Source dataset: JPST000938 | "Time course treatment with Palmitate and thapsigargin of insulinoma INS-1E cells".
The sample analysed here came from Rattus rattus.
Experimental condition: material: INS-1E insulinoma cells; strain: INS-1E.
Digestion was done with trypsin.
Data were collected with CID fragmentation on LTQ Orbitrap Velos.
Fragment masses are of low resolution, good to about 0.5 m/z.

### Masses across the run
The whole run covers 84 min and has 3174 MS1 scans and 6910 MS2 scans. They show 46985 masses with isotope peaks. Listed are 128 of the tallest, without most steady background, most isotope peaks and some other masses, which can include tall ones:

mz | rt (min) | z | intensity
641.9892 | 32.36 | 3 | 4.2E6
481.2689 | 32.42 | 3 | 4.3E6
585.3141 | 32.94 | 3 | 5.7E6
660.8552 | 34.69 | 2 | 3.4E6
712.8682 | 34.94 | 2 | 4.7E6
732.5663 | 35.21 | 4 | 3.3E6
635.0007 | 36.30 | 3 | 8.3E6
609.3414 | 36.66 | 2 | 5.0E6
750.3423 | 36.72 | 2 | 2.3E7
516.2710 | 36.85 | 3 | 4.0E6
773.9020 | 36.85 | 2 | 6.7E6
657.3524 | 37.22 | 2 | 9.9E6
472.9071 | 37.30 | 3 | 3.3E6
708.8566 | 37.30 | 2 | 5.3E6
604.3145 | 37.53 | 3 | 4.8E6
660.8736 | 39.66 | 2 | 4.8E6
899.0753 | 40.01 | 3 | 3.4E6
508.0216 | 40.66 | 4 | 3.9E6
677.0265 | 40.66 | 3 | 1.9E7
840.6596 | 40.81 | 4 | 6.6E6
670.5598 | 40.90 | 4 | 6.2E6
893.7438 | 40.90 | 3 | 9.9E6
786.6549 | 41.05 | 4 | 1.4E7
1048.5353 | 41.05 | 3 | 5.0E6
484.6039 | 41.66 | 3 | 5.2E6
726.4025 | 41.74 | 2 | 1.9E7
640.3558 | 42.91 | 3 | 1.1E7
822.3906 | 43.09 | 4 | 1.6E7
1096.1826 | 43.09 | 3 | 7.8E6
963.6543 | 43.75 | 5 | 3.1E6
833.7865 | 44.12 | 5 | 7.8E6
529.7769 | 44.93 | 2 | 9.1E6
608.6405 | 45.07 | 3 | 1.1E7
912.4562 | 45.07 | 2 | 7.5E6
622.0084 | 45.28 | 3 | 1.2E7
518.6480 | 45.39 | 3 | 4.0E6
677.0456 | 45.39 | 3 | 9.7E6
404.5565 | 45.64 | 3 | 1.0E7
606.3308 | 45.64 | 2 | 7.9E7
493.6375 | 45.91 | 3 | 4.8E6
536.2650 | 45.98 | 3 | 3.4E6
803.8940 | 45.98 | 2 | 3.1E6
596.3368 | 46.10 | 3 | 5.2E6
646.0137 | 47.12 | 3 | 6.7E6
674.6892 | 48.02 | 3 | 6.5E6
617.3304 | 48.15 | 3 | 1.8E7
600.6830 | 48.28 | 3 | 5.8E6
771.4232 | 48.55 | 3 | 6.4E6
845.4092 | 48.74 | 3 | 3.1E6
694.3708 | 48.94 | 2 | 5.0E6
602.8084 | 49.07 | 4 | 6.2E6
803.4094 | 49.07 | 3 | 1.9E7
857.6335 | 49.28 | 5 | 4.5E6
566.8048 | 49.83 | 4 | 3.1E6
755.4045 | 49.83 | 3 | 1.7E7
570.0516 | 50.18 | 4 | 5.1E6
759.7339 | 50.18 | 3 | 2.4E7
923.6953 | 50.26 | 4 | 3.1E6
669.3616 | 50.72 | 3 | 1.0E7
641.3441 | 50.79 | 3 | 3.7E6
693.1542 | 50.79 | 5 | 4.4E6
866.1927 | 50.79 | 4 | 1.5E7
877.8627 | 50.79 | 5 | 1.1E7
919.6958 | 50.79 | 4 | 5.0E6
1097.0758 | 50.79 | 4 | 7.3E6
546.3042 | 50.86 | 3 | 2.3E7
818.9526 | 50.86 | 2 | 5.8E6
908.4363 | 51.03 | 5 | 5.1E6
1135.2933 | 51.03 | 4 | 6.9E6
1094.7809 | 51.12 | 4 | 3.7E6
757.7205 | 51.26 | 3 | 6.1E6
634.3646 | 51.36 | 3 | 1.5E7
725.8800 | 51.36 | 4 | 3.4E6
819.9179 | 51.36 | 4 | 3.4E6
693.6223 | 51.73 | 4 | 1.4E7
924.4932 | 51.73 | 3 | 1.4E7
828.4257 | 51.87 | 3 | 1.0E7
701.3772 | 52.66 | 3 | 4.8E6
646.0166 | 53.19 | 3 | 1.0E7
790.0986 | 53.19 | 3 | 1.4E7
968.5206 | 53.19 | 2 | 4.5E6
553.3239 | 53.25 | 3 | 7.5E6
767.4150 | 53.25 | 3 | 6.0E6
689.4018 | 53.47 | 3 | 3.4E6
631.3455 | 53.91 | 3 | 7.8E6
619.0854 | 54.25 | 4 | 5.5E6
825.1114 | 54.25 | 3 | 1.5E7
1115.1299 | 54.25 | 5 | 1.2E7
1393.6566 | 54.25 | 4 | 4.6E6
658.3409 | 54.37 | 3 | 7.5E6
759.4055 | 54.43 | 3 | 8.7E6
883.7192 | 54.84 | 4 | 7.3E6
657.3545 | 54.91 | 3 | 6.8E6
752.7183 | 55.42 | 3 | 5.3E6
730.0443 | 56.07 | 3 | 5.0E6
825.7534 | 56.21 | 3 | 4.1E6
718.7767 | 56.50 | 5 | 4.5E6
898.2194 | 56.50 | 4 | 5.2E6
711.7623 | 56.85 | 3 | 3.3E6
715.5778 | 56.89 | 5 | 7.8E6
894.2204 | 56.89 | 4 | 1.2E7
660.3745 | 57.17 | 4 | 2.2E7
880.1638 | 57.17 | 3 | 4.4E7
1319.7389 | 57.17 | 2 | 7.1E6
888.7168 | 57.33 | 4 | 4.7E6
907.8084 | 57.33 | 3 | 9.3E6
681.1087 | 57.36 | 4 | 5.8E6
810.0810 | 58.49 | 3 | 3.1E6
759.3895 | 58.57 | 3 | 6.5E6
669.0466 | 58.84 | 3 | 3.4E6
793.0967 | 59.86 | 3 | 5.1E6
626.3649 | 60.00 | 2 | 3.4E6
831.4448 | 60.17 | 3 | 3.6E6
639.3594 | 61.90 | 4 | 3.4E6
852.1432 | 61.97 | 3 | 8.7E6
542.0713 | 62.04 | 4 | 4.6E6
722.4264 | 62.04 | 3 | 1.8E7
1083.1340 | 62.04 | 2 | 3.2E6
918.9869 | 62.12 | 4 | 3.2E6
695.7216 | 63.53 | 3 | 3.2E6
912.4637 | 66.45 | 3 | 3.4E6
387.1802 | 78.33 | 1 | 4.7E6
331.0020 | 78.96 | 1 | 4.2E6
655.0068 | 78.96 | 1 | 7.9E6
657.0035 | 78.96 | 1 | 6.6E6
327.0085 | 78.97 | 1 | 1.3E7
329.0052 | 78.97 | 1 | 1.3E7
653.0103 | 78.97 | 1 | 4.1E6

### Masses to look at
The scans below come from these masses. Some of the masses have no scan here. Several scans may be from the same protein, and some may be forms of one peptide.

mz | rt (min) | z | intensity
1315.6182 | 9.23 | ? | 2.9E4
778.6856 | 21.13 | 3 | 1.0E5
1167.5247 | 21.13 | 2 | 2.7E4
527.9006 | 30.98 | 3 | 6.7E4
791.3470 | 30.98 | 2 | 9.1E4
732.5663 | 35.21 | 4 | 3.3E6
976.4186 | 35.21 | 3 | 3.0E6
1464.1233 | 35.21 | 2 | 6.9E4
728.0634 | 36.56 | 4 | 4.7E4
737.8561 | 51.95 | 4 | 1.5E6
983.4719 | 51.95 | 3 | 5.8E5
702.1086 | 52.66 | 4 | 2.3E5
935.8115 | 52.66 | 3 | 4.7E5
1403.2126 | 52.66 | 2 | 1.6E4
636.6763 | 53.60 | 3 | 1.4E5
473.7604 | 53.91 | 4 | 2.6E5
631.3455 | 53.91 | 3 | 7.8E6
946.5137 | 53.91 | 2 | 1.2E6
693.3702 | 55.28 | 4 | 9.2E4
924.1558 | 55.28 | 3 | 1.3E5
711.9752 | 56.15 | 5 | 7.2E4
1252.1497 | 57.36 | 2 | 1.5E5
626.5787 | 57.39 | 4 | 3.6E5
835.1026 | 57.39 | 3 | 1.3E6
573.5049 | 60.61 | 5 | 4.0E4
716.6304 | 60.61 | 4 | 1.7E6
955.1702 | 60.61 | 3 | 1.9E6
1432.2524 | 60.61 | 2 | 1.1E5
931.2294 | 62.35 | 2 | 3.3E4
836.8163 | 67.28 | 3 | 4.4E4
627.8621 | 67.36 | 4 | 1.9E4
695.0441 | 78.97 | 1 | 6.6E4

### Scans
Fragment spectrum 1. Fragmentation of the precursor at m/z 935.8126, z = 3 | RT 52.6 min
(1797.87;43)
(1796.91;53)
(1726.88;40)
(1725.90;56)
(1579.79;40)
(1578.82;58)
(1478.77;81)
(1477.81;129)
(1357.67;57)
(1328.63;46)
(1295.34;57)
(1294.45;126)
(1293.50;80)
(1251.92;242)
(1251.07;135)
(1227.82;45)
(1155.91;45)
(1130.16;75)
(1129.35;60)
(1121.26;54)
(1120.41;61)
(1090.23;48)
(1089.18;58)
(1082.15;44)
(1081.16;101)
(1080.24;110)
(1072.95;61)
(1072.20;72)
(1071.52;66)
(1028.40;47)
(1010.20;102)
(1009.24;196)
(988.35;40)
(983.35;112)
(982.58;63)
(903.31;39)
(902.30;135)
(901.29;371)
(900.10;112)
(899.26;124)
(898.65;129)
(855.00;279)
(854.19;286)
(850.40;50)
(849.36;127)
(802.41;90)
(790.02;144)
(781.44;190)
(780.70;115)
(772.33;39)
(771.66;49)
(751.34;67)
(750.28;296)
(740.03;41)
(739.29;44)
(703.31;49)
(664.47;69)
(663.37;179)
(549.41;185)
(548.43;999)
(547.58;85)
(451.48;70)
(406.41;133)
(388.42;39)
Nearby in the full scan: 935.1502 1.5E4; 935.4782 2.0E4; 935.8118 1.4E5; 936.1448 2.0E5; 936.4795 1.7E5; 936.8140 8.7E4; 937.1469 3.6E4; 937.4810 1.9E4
Fragment ions: 548.43 (y2), 549.41 (y2 isotope), 663.37 (y3), 664.47 (y3 isotope), 703.31 (b4), 739.29 (b11 2+), 750.28 (y4), 751.34 (y4 isotope), 780.70 (b12-H2O 2+), 790.02 (b12 2+), 802.41 (b5), 849.36 (y5), 850.40 (y5 isotope), 854.19 (b13-H2O 2+), 898.65 (b14 2+), 901.29 (b6), 902.30 (b6 isotope), 988.35 (b7), 1009.24 (y6), 1010.20 (y6 isotope), 1028.40 (b16 2+), 1071.52 (b8-H2O), 1072.20 (b17 2+), 1080.24 (y7), 1120.41 (b18-H2O 2+), 1129.35 (b18 2+), 1328.63 (y9), 1477.81 (b11), 1478.77 (b11 isotope), 1578.82 (b12), 1579.79 (b12 isotope), 1725.90 (b13), 1726.88 (b13 isotope), 1796.91 (b14), 1797.87 (b14 isotope)
Rank 1: [iTRAQ8plex]-TPAEVVSTC[Carbamidomethyl]DITFAC[Carbamidomethyl]VSDPK[iTRAQ8plex]
Confidence: 99%

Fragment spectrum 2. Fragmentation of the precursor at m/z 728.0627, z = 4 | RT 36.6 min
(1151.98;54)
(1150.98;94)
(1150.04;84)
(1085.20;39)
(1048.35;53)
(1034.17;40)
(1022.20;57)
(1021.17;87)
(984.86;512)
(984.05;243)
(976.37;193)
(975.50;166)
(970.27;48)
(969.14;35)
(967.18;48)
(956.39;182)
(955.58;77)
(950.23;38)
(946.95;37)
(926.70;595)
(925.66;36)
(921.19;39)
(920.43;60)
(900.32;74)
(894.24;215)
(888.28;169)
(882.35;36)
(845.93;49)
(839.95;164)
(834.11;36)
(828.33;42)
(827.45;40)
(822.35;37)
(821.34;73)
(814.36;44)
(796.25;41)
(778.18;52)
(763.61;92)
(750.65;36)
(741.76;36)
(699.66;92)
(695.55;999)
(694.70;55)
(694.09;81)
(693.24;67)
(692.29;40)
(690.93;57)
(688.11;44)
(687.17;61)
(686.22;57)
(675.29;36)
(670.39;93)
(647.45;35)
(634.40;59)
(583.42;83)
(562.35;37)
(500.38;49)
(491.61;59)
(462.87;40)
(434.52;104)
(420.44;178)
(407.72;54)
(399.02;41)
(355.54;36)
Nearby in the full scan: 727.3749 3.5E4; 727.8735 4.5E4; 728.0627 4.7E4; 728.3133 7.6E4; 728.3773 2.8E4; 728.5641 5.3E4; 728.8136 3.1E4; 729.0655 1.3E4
Fragment ions: 420.44 (b1), 583.42 (b2), 670.39 (b3), 699.66 (y18 3+), 763.61 (b18 3+), 814.36 (b5), 827.45 (b12 2+), 839.95 (b20 3+), 845.93 (y14 2+), 894.24 (b21 3+), 926.70 (b22 3+), 975.50 (y17-H2O 2+), 984.86 (y17 2+ or b16 2+)
Rank 1: [iTRAQ8plex]-DYSGSQGGYDRYSGGNYRDNYD[Dehydrated]N
Confidence: 35%
Not ruled out: [iTRAQ8plex]-DYSGSQGGYDRYSGGNYRD[Dehydrated]NYDN - 35%; [iTRAQ8plex]-DYSGSQGGYDRYS[Dehydrated]GGNYRDNYDN - 10%; [iTRAQ8plex]-DYSGSQGGYD[Dehydrated]RYSGGNYRDNYDN - 5%
Same sequence; the site is what is uncertain.

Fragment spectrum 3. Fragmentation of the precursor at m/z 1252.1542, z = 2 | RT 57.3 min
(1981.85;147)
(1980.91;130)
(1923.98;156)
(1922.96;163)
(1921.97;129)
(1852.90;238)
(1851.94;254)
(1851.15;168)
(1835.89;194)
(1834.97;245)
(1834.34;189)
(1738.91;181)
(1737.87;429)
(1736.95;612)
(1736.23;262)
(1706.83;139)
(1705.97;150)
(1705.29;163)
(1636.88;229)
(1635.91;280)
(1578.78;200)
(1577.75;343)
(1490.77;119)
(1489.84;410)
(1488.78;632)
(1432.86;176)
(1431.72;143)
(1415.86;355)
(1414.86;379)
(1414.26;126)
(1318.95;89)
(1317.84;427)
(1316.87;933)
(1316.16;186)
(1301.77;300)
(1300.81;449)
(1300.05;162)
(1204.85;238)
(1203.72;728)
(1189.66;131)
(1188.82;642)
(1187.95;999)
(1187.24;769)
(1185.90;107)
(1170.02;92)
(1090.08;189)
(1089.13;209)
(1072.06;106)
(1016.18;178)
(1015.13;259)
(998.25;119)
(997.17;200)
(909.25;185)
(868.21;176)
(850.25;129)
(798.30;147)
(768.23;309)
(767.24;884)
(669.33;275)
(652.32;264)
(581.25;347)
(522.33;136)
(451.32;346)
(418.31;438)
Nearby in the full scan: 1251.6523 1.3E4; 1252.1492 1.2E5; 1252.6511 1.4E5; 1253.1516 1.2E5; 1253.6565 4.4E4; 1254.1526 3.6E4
Fragment ions: 418.31 (b1), 451.32 (y1), 522.33 (y2), 581.25 (b2), 652.32 (b3), 669.33 (y3), 767.24 (b4), 768.23 (b4 isotope), 798.30 (y4), 1203.72 (y7), 1204.85 (y7 isotope), 1300.81 (b9), 1301.77 (b9 isotope), 1316.87 (y8), 1317.84 (y8 isotope), 1414.86 (b10), 1415.86 (b10 isotope), 1431.72 (y9), 1488.78 (y10), 1489.84 (y10 isotope), 1577.75 (b11), 1578.78 (b11 isotope), 1635.91 (y11), 1636.88 (y11 isotope), 1705.97 (b12), 1706.83 (b12 isotope), 1736.95 (y12), 1737.87 (y12 isotope), 1834.97 (b13), 1835.89 (b13 isotope), 1851.94 (y13), 1852.90 (y13 isotope)
Rank 1: [iTRAQ8plex]-IYADTFGDINYQEFAK[iTRAQ8plex]
Confidence: 99%

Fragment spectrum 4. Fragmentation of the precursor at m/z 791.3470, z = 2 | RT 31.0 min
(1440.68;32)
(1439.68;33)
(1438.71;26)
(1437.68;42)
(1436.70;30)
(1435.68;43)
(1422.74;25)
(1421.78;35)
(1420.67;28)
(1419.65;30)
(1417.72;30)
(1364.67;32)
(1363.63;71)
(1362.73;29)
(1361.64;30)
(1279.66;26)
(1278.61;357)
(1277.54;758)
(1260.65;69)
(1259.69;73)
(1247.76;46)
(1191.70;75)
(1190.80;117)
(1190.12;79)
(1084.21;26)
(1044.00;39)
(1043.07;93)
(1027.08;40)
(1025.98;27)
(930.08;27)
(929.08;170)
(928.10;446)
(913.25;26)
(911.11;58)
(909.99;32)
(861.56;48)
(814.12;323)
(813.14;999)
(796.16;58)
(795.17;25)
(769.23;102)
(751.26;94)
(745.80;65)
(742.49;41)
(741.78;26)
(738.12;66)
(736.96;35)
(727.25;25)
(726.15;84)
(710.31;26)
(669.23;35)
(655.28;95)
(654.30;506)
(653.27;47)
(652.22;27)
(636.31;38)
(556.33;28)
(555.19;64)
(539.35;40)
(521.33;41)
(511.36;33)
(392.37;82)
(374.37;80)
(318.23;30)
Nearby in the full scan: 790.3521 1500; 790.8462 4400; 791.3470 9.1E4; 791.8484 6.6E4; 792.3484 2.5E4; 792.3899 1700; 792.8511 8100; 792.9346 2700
Fragment ions: 392.37 (b1), 521.33 (b2-H2O), 539.35 (b2), 555.19 (y4), 556.33 (y4 isotope), 636.31 (b3-H2O), 654.30 (b3), 655.28 (b3 isotope), 669.23 (y5), 726.15 (y6), 727.25 (y6 isotope), 751.26 (b4-H2O), 769.23 (b4), 795.17 (y7-H2O), 796.16 (y7-NH3), 813.14 (y7), 814.12 (y7 isotope), 911.11 (y8-NH3), 913.25 (b6), 928.10 (y8), 929.08 (y8 isotope), 1043.07 (y9), 1044.00 (y9 isotope), 1084.21 (b8)
Rank 1: [iTRAQ8plex]-SFDDSGNGYC[Carbamidomethyl]R
Confidence: 99%

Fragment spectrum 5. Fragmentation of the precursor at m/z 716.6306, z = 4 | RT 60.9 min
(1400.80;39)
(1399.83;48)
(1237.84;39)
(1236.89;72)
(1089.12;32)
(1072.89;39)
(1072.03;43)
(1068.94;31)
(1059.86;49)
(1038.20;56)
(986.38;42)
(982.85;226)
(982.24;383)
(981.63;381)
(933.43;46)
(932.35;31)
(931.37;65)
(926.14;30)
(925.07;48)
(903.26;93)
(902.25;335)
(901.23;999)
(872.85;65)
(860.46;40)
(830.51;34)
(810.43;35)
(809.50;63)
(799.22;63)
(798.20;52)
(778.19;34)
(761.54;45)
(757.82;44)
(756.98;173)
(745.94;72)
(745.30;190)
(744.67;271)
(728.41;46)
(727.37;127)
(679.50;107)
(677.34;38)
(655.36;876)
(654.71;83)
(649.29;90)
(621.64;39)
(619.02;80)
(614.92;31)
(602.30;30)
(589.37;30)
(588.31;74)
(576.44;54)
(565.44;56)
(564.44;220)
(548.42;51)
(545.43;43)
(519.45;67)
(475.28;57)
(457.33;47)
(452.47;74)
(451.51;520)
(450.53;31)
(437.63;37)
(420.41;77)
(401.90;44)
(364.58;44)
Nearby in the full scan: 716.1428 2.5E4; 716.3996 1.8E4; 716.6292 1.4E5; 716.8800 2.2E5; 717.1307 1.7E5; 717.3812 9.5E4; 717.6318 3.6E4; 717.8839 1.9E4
Fragment ions: 420.41 (b1), 451.51 (y1), 452.47 (y1 isotope), 519.45 (b2), 548.42 (a3), 564.44 (y2), 565.44 (y2 isotope), 576.44 (b3), 679.50 (b10-H2O 2+), 727.37 (y3), 728.41 (y3 isotope), 744.67 (y10 2+), 809.50 (y11 2+), 901.23 (b6), 902.25 (b6 isotope), 933.43 (y13 2+), 982.24 (y14 2+)
Rank 1: [iTRAQ8plex]-DVGEPVPFTEPPESFGFYIK[iTRAQ8plex]
Confidence: 99%

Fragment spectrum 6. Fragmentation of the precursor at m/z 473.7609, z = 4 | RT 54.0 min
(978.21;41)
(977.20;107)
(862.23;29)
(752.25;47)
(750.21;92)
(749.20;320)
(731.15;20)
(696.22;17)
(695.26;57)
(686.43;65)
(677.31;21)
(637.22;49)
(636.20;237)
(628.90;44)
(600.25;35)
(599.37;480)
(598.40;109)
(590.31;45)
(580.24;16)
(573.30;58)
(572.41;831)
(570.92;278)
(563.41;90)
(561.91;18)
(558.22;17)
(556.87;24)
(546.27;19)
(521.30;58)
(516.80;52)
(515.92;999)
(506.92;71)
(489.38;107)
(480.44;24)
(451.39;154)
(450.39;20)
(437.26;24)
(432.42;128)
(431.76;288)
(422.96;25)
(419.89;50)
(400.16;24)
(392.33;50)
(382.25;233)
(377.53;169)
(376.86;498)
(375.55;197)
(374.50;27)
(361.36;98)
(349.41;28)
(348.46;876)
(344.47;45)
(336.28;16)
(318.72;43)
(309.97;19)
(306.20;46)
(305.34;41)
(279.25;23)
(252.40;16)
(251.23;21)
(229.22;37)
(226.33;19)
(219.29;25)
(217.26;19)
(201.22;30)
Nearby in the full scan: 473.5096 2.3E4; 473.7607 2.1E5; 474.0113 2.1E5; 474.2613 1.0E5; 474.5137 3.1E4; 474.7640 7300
Fragment ions: 348.46 (y3 2+), 376.86 (y4 2+), 392.33 (b1), 431.76 (b5 2+), 451.39 (y1), 489.38 (b6 2+), 515.92 (y6 2+), 521.30 (b2), 563.41 (y7-H2O 2+), 570.92 (b7 2+), 572.41 (y7 2+), 598.40 (y2), 599.37 (b8 2+), 628.90 (y8 2+), 636.20 (b3), 637.22 (b3 isotope), 686.43 (y9 2+), 695.26 (y3), 696.22 (y3 isotope), 749.20 (b4), 750.21 (b4 isotope), 752.25 (y4), 862.23 (b5), 977.20 (b6), 978.21 (b6 isotope)
Rank 1: [iTRAQ8plex]-SEDILDYGPFK[iTRAQ8plex]
Confidence: 99%

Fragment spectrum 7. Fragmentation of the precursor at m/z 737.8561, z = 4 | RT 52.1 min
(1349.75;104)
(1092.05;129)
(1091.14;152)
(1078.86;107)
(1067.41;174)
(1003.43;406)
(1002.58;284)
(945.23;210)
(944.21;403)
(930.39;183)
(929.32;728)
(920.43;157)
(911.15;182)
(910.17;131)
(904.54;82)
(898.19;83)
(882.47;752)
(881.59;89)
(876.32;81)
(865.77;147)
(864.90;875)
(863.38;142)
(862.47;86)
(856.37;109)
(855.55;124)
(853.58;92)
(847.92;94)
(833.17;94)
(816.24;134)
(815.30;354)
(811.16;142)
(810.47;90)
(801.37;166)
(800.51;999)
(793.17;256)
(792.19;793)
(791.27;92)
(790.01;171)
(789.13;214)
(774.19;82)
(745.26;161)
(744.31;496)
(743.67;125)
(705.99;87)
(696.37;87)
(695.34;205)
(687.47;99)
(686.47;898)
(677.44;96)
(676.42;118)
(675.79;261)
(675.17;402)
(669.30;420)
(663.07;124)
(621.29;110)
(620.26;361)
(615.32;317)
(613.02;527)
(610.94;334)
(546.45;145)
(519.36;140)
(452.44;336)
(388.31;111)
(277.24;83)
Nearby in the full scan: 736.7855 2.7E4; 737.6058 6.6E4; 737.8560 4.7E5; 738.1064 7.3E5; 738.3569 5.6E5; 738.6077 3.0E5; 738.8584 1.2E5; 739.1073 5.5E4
Fragment ions: 519.36 (y4), 610.94 (b7 2+), 613.02 (y8 2+), 615.32 (b2), 620.26 (y5), 621.29 (y5 isotope), 669.30 (y14 3+), 686.47 (y9 2+), 743.67 (y10 2+), 744.31 (b3), 745.26 (b3 isotope), 774.19 (y7-H2O), 792.19 (y7), 793.17 (y7 isotope), 800.51 (y11 2+), 815.30 (b4), 816.24 (b4 isotope), 833.17 (y18 3+), 864.90 (y12 2+), 929.32 (y13 2+), 944.21 (b5), 945.23 (b5 isotope), 1003.43 (y14 2+), 1067.41 (y15 2+), 1078.86 (b12 2+)
Rank 1: [iTRAQ8plex]-FYEAEM[Oxidation]EELDFK[iTRAQ8plex]GDTEQSR
Confidence: 99%

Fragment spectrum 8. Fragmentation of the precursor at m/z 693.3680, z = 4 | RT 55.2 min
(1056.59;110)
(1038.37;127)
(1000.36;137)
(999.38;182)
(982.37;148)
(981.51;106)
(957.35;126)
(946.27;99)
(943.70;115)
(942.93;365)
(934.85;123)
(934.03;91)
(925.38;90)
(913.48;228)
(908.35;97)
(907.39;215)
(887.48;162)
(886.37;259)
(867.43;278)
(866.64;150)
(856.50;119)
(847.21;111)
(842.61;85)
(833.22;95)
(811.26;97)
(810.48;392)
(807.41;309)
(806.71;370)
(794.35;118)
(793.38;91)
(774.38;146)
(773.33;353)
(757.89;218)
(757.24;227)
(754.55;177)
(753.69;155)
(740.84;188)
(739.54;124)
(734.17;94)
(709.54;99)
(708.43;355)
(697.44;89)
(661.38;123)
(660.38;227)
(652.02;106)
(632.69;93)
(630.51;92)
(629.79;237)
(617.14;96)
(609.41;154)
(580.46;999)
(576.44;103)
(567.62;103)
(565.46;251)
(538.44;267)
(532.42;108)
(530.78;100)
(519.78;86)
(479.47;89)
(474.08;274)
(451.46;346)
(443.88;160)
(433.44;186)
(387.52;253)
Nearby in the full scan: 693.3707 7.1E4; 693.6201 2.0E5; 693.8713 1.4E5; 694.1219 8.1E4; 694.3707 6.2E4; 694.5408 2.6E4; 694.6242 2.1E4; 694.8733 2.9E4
Fragment ions: 433.44 (b1 or y1-H2O), 451.46 (y1), 532.42 (b2), 565.46 (y2), 660.38 (b3), 661.38 (b3 isotope), 697.44 (b9 2+), 773.33 (b4), 774.38 (b4 isotope), 794.35 (y4), 810.48 (b11 2+), 907.39 (y12 2+), 942.93 (y13 2+), 1038.37 (y6)
Rank 1: [iTRAQ8plex]-QVQLLAEM[Oxidation]C[Carbamidomethyl]ILIDENDNK[iTRAQ8plex]
Confidence: 99%

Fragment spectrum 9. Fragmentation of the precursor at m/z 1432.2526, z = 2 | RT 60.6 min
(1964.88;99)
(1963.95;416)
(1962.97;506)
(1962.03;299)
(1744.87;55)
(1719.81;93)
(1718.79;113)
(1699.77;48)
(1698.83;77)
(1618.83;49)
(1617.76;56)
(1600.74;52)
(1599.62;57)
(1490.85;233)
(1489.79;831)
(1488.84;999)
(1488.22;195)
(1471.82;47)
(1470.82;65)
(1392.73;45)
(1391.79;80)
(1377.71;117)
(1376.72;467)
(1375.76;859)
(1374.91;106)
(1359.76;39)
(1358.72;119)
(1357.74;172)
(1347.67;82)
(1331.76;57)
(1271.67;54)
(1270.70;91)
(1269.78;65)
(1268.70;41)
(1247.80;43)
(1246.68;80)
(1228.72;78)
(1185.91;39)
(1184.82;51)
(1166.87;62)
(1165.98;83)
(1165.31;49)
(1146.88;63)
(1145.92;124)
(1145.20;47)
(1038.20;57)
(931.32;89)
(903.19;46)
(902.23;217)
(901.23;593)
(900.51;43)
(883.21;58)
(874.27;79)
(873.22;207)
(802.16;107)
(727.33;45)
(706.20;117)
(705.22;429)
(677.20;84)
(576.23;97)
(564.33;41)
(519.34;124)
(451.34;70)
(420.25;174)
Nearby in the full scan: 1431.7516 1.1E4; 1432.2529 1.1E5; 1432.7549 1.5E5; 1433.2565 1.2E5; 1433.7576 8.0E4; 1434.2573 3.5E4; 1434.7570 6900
Same neutral mass as scan 5, at another charge and at about the same time. The peaks in common include scan 5's b1, b2, b3, b6, y1, y2 and y3.
Fragment ions: 420.25 (b1), 451.34 (y1), 519.34 (b2), 564.33 (y2), 576.23 (b3), 677.20 (a4), 705.22 (b4), 706.20 (b4 isotope), 727.33 (y3), 802.16 (b5), 901.23 (b6), 902.23 (b6 isotope), 931.32 (y5), 1228.72 (b9-H2O), 1246.68 (b9), 1247.80 (b9 isotope), 1347.67 (a10), 1357.74 (b10-H2O), 1358.72 (b10-H2O isotope), 1375.76 (b10), 1376.72 (b10 isotope), 1391.79 (y9), 1392.73 (y9 isotope), 1470.82 (y10-H2O), 1488.84 (y10), 1489.79 (y10 isotope), 1617.76 (y11), 1618.83 (y11 isotope), 1698.83 (b13), 1699.77 (b13 isotope), 1718.79 (y12), 1719.81 (y12 isotope), 1962.03 (a16), 1962.97 (y14), 1963.95 (y14 isotope)
Rank 1: [iTRAQ8plex]-DVGEPVPFTEPPESFGFYIK[iTRAQ8plex]
Confidence: 99%

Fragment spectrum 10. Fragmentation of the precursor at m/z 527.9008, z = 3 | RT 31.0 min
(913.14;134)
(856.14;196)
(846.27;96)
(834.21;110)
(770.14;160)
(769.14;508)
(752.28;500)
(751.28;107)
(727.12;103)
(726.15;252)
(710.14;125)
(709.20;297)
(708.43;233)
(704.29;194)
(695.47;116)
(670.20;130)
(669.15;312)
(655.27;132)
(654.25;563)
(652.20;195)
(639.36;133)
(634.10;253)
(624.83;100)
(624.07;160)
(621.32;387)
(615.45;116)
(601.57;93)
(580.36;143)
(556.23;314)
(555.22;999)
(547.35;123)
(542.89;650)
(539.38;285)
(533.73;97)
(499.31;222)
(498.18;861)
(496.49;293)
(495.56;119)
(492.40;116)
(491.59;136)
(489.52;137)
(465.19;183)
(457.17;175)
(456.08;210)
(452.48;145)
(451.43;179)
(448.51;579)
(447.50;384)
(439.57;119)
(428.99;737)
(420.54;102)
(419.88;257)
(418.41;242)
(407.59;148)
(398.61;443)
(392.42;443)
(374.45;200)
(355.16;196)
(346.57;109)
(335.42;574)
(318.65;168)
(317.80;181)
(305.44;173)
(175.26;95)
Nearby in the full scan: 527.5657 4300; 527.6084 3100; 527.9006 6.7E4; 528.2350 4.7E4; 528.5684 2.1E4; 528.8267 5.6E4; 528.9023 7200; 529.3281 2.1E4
The same neutral mass as scan 4, at another charge and at about the same time. Recurring here: that scan's b1, b2, b3, b4, y4, y5 and y6.
Fragment ions: 175.26 (y1), 335.42 (y5 2+ or y2), 392.42 (b1), 428.99 (b5 2+), 448.51 (b6-H2O 2+), 498.18 (y3), 499.31 (y3 isotope), 539.38 (b2), 542.89 (b8 2+), 555.22 (y4), 556.23 (y4 isotope), 654.25 (b3), 655.27 (b3 isotope), 669.15 (y5), 670.20 (y5 isotope), 704.29 (b10 2+), 726.15 (y6), 727.12 (y6 isotope), 751.28 (b4-H2O), 769.14 (b4), 770.14 (b4 isotope)
Rank 1: [iTRAQ8plex]-SFDDSGNGYC[Carbamidomethyl]R
Confidence: 99%

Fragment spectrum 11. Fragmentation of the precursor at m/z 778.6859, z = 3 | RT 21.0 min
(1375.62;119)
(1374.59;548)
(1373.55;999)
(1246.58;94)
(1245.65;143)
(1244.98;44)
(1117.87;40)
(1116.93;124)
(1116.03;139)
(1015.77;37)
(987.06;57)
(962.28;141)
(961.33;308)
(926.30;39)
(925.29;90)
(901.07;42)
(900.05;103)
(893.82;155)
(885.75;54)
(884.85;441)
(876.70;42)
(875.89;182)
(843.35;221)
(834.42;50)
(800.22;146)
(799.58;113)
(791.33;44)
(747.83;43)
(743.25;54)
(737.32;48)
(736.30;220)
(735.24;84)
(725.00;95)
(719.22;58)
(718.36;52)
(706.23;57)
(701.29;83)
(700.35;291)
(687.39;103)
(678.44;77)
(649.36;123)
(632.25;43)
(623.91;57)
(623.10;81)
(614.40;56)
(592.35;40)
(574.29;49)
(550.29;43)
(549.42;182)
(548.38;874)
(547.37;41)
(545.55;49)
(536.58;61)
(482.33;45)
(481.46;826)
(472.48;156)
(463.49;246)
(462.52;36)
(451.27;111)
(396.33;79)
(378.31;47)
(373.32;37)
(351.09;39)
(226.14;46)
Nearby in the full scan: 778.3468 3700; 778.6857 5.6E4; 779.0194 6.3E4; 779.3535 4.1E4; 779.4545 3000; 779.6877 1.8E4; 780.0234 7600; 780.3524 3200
Fragment ions: 226.14 (y1 2+), 451.27 (y1), 481.46 (y6 2+), 545.55 (y7 2+), 548.38 (y2), 549.42 (y2 isotope), 623.10 (b10 2+), 632.25 (y3-NH3), 649.36 (y3), 687.39 (b11 2+), 736.30 (y4), 737.32 (y4 isotope), 743.25 (a6), 800.22 (b13 2+), 834.42 (b14-H2O 2+), 843.35 (b14 2+), 884.85 (b15-H2O 2+), 893.82 (b15 2+), 961.33 (y6), 962.28 (y6 isotope), 1373.55 (b11), 1374.59 (b11 isotope)
Rank 1: [Acetyl]-M[Oxidation]ENSHNESEEQPQSTPK[iTRAQ8plex]
Confidence: 99%

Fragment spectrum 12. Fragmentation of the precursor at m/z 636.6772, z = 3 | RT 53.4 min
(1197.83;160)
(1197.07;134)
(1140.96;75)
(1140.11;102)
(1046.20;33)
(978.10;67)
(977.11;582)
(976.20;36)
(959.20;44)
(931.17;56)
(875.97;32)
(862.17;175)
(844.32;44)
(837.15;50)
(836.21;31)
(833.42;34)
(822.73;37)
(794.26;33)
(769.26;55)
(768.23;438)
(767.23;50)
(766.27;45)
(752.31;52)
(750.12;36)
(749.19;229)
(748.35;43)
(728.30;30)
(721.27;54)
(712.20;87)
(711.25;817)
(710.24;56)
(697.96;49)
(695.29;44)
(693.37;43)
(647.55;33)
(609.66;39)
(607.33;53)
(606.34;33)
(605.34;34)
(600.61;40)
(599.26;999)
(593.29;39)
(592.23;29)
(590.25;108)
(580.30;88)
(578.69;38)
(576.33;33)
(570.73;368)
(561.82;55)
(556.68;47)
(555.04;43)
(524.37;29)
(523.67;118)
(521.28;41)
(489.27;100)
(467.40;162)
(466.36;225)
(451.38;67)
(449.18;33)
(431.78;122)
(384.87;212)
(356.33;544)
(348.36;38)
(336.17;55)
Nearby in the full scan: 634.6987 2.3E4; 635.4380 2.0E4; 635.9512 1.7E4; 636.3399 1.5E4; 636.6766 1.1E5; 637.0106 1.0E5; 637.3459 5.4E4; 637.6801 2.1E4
Compared with scan 6, the neutral mass is about 16.00 Da heavier. The peaks in common include that scan's b2, b4, b5, b5 2+, b6, b6 2+, b7 2+ and b8 2+. Moved by the same mass, divided by the ion's charge: scan 6's y3 to 711.25, y3 2+ to 356.33, y4 to 768.23, y4 2+ to 384.87, y6 2+ to 523.67.
Fragment ions: 356.33 (y3 2+), 384.87 (y4 2+), 431.78 (b5 2+), 466.36 (y5 2+), 489.27 (b6 2+), 521.28 (b2), 523.67 (y6 2+), 570.73 (b7 2+), 580.30 (y7 2+), 590.25 (b8-H2O 2+), 599.26 (b8 2+), 711.25 (y3), 712.20 (y3 isotope), 749.19 (b4), 750.12 (b4 isotope), 768.23 (y4), 769.26 (y4 isotope), 844.32 (b5-H2O), 862.17 (b5), 977.11 (b6), 978.10 (b6 isotope)
Rank 1: [iTRAQ8plex]-SEDILDYGP[Oxidation]FK[iTRAQ8plex]
Confidence: 70%

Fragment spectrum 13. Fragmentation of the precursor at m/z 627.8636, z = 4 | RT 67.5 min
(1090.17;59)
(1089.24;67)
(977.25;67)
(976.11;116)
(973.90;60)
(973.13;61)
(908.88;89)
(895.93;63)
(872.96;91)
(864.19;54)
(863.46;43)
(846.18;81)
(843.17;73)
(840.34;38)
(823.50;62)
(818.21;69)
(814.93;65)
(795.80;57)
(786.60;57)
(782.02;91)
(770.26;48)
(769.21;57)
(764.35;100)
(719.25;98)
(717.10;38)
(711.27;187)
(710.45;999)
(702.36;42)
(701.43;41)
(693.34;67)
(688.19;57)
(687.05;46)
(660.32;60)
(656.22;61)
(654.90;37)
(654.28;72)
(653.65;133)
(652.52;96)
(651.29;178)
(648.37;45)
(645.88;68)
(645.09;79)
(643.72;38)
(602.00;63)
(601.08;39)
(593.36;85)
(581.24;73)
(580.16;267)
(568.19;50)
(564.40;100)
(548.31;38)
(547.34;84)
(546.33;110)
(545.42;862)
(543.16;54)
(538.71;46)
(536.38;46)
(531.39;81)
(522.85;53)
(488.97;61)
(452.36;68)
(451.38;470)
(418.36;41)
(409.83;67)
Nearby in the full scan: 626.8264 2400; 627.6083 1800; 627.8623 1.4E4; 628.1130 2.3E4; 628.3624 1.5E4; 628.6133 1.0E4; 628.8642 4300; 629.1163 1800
Fragment ions: 451.38 (y1), 452.36 (y1 isotope), 545.42 (b7 2+), 580.16 (y2), 581.24 (y2 isotope), 651.29 (y3), 653.65 (y10 2+), 660.32 (b3), 710.45 (y11 2+), 764.35 (y4), 863.46 (y5)
Rank 1: [iTRAQ8plex]-LELSDNIISGGLEVLAEK[iTRAQ8plex]
Confidence: 99%

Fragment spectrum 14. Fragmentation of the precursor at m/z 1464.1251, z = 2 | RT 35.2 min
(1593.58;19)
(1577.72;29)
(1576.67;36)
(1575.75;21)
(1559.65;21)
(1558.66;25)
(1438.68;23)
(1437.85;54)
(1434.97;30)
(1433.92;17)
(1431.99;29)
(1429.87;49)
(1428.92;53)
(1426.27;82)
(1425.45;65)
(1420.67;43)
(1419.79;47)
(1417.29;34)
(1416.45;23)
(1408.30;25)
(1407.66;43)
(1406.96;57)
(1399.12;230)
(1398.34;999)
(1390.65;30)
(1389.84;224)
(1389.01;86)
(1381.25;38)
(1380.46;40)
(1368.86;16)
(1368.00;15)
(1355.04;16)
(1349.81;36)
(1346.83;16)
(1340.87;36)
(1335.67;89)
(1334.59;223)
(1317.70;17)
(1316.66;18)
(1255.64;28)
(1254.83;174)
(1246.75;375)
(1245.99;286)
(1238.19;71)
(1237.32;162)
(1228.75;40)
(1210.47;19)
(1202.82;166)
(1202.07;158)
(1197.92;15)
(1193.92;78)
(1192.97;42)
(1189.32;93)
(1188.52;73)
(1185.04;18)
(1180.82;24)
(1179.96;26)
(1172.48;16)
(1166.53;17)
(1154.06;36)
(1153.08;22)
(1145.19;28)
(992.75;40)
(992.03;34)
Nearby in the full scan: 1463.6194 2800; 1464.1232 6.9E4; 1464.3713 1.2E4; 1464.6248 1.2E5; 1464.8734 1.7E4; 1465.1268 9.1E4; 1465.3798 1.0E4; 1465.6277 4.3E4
Fragment ions: 1202.07 (b19 2+), 1254.83 (y22 2+), 1334.59 (b10), 1335.67 (b10 isotope), 1398.34 (b22 2+), 1575.75 (y13-H2O), 1576.67 (y13-NH3), 1577.72 (y13-NH3 isotope)
Rank 1: [iTRAQ8plex]-DYSGSQGGYDRYSGGNYRDNYDN
Confidence: 90%

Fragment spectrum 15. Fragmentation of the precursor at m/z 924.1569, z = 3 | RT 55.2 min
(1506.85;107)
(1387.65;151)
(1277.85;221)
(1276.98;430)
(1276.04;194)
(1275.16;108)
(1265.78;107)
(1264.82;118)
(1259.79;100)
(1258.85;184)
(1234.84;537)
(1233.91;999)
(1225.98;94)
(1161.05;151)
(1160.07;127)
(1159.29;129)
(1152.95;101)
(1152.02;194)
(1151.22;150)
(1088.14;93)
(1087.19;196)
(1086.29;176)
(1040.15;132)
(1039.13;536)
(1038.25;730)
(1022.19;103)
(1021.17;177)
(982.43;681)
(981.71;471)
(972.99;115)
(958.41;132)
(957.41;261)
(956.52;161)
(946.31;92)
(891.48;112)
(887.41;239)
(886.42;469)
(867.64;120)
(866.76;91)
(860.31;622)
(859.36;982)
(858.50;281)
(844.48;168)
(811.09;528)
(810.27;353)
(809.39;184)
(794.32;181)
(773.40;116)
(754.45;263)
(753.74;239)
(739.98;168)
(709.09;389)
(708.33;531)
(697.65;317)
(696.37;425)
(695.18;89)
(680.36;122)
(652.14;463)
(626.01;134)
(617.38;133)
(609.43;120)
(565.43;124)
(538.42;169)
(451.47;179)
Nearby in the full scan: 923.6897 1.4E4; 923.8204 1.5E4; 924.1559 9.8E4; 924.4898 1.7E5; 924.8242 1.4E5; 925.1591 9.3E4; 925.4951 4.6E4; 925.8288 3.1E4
Same neutral mass as scan 8, in a different charge state and at about the same time. Shared peaks include that scan's b4, b9 2+, b11 2+, y2, y4 and y6.
Fragment ions: 565.43 (y2), 680.36 (y3), 697.65 (b9 2+), 753.74 (b10 2+), 773.40 (b4), 794.32 (y4), 810.27 (b11 2+), 866.76 (b12 2+), 886.42 (b5), 887.41 (b5 isotope), 957.41 (b6), 958.41 (b6 isotope), 1038.25 (y6), 1039.13 (y6 isotope), 1506.85 (b10)
Rank 1: [iTRAQ8plex]-QVQLLAEM[Oxidation]C[Carbamidomethyl]ILIDENDNK[iTRAQ8plex]
Confidence: 99%

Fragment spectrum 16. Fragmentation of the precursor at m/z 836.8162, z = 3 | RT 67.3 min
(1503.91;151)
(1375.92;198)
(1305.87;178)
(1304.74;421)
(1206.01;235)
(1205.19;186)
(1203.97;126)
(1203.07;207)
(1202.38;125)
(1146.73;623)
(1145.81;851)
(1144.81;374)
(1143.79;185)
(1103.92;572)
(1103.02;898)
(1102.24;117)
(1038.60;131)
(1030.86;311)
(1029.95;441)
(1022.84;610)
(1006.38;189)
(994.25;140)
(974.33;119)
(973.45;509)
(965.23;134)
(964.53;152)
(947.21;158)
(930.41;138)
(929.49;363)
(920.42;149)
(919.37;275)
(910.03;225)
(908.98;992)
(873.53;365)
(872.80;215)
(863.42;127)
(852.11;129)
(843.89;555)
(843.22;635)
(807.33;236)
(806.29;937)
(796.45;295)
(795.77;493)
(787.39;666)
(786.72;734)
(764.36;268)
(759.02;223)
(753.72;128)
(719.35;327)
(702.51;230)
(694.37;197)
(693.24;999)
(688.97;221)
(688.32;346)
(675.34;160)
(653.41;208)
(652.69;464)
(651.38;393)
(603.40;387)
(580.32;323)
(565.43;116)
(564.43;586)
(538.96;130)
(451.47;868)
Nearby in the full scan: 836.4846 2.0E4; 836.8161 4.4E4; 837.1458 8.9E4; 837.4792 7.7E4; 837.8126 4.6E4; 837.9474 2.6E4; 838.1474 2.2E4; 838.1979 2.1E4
Same neutral mass as scan 13, at another charge and at about the same time. The peaks in common include scan 13's y1, y2, y3, y4 and y5.
Fragment ions: 451.47 (y1), 580.32 (y2), 651.38 (y3), 702.51 (b11 2+), 759.02 (b12 2+), 764.36 (y4), 863.42 (y5), 929.49 (b15 2+), 965.23 (b16 2+), 1029.95 (b17 2+)
Rank 1: [iTRAQ8plex]-LELSDNIISGGLEVLAEK[iTRAQ8plex]
Confidence: 90%

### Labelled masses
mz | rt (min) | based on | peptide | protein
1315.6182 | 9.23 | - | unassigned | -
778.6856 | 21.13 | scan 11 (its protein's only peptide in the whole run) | [Acetyl]-M[Oxidation]ENSHNESEEQPQSTPK[iTRAQ8plex] | Tceal1 (rests on one peptide)
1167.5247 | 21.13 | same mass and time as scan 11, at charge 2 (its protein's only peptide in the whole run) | [Acetyl]-M[Oxidation]ENSHNESEEQPQSTPK[iTRAQ8plex] | Tceal1 (rests on one peptide)
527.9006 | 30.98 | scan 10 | [iTRAQ8plex]-SFDDSGNGYC[Carbamidomethyl]R | Fasn
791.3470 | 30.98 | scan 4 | [iTRAQ8plex]-SFDDSGNGYC[Carbamidomethyl]R | Fasn
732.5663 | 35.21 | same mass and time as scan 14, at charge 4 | [iTRAQ8plex]-DYSGSQGGYDRYSGGNYRDNYDN | Rbm3
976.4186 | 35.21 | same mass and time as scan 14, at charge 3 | [iTRAQ8plex]-DYSGSQGGYDRYSGGNYRDNYDN | Rbm3
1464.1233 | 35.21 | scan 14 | [iTRAQ8plex]-DYSGSQGGYDRYSGGNYRDNYDN | Rbm3
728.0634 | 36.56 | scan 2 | [iTRAQ8plex]-DYSGSQGGYDRYSGGNYRDNYD[Dehydrated]N (site uncertain) | Rbm3
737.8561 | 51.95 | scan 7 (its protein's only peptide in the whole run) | [iTRAQ8plex]-FYEAEM[Oxidation]EELDFK[iTRAQ8plex]GDTEQSR | Serpinb6a (rests on one peptide)
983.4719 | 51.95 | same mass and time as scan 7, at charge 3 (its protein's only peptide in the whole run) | [iTRAQ8plex]-FYEAEM[Oxidation]EELDFK[iTRAQ8plex]GDTEQSR | Serpinb6a (rests on one peptide)
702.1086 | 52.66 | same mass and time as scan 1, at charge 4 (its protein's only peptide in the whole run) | [iTRAQ8plex]-TPAEVVSTC[Carbamidomethyl]DITFAC[Carbamidomethyl]VSDPK[iTRAQ8plex] | Glyr1 (rests on one peptide)
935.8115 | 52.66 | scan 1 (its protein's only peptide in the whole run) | [iTRAQ8plex]-TPAEVVSTC[Carbamidomethyl]DITFAC[Carbamidomethyl]VSDPK[iTRAQ8plex] | Glyr1 (rests on one peptide)
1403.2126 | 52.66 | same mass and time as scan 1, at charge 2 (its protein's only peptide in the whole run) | [iTRAQ8plex]-TPAEVVSTC[Carbamidomethyl]DITFAC[Carbamidomethyl]VSDPK[iTRAQ8plex] | Glyr1 (rests on one peptide)
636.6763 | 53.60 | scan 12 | [iTRAQ8plex]-SEDILDYGP[Oxidation]FK[iTRAQ8plex] (uncertain) | Rpn1, if the peptide is right
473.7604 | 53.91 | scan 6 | [iTRAQ8plex]-SEDILDYGPFK[iTRAQ8plex] | Rpn1
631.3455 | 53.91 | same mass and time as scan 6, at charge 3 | [iTRAQ8plex]-SEDILDYGPFK[iTRAQ8plex] | Rpn1
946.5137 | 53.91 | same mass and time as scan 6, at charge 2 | [iTRAQ8plex]-SEDILDYGPFK[iTRAQ8plex] | Rpn1
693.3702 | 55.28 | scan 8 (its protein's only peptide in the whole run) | [iTRAQ8plex]-QVQLLAEM[Oxidation]C[Carbamidomethyl]ILIDENDNK[iTRAQ8plex] | Idi1 (rests on one peptide)
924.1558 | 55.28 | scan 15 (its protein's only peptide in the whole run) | [iTRAQ8plex]-QVQLLAEM[Oxidation]C[Carbamidomethyl]ILIDENDNK[iTRAQ8plex] | Idi1 (rests on one peptide)
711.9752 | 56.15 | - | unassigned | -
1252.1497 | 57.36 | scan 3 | [iTRAQ8plex]-IYADTFGDINYQEFAK[iTRAQ8plex] | Eftud2
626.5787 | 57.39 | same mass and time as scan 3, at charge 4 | [iTRAQ8plex]-IYADTFGDINYQEFAK[iTRAQ8plex] | Eftud2
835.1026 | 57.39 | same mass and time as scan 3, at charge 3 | [iTRAQ8plex]-IYADTFGDINYQEFAK[iTRAQ8plex] | Eftud2
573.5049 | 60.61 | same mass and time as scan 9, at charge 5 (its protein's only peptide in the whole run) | [iTRAQ8plex]-DVGEPVPFTEPPESFGFYIK[iTRAQ8plex] | Lrpprc (rests on one peptide)
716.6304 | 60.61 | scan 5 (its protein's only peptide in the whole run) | [iTRAQ8plex]-DVGEPVPFTEPPESFGFYIK[iTRAQ8plex] | Lrpprc (rests on one peptide)
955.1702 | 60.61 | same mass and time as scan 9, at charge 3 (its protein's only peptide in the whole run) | [iTRAQ8plex]-DVGEPVPFTEPPESFGFYIK[iTRAQ8plex] | Lrpprc (rests on one peptide)
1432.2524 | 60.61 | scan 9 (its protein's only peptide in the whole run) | [iTRAQ8plex]-DVGEPVPFTEPPESFGFYIK[iTRAQ8plex] | Lrpprc (rests on one peptide)
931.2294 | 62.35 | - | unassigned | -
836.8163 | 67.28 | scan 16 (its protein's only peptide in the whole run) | [iTRAQ8plex]-LELSDNIISGGLEVLAEK[iTRAQ8plex] | Anp32e (rests on one peptide)
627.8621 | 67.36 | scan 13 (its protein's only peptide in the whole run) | [iTRAQ8plex]-LELSDNIISGGLEVLAEK[iTRAQ8plex] | Anp32e (rests on one peptide)
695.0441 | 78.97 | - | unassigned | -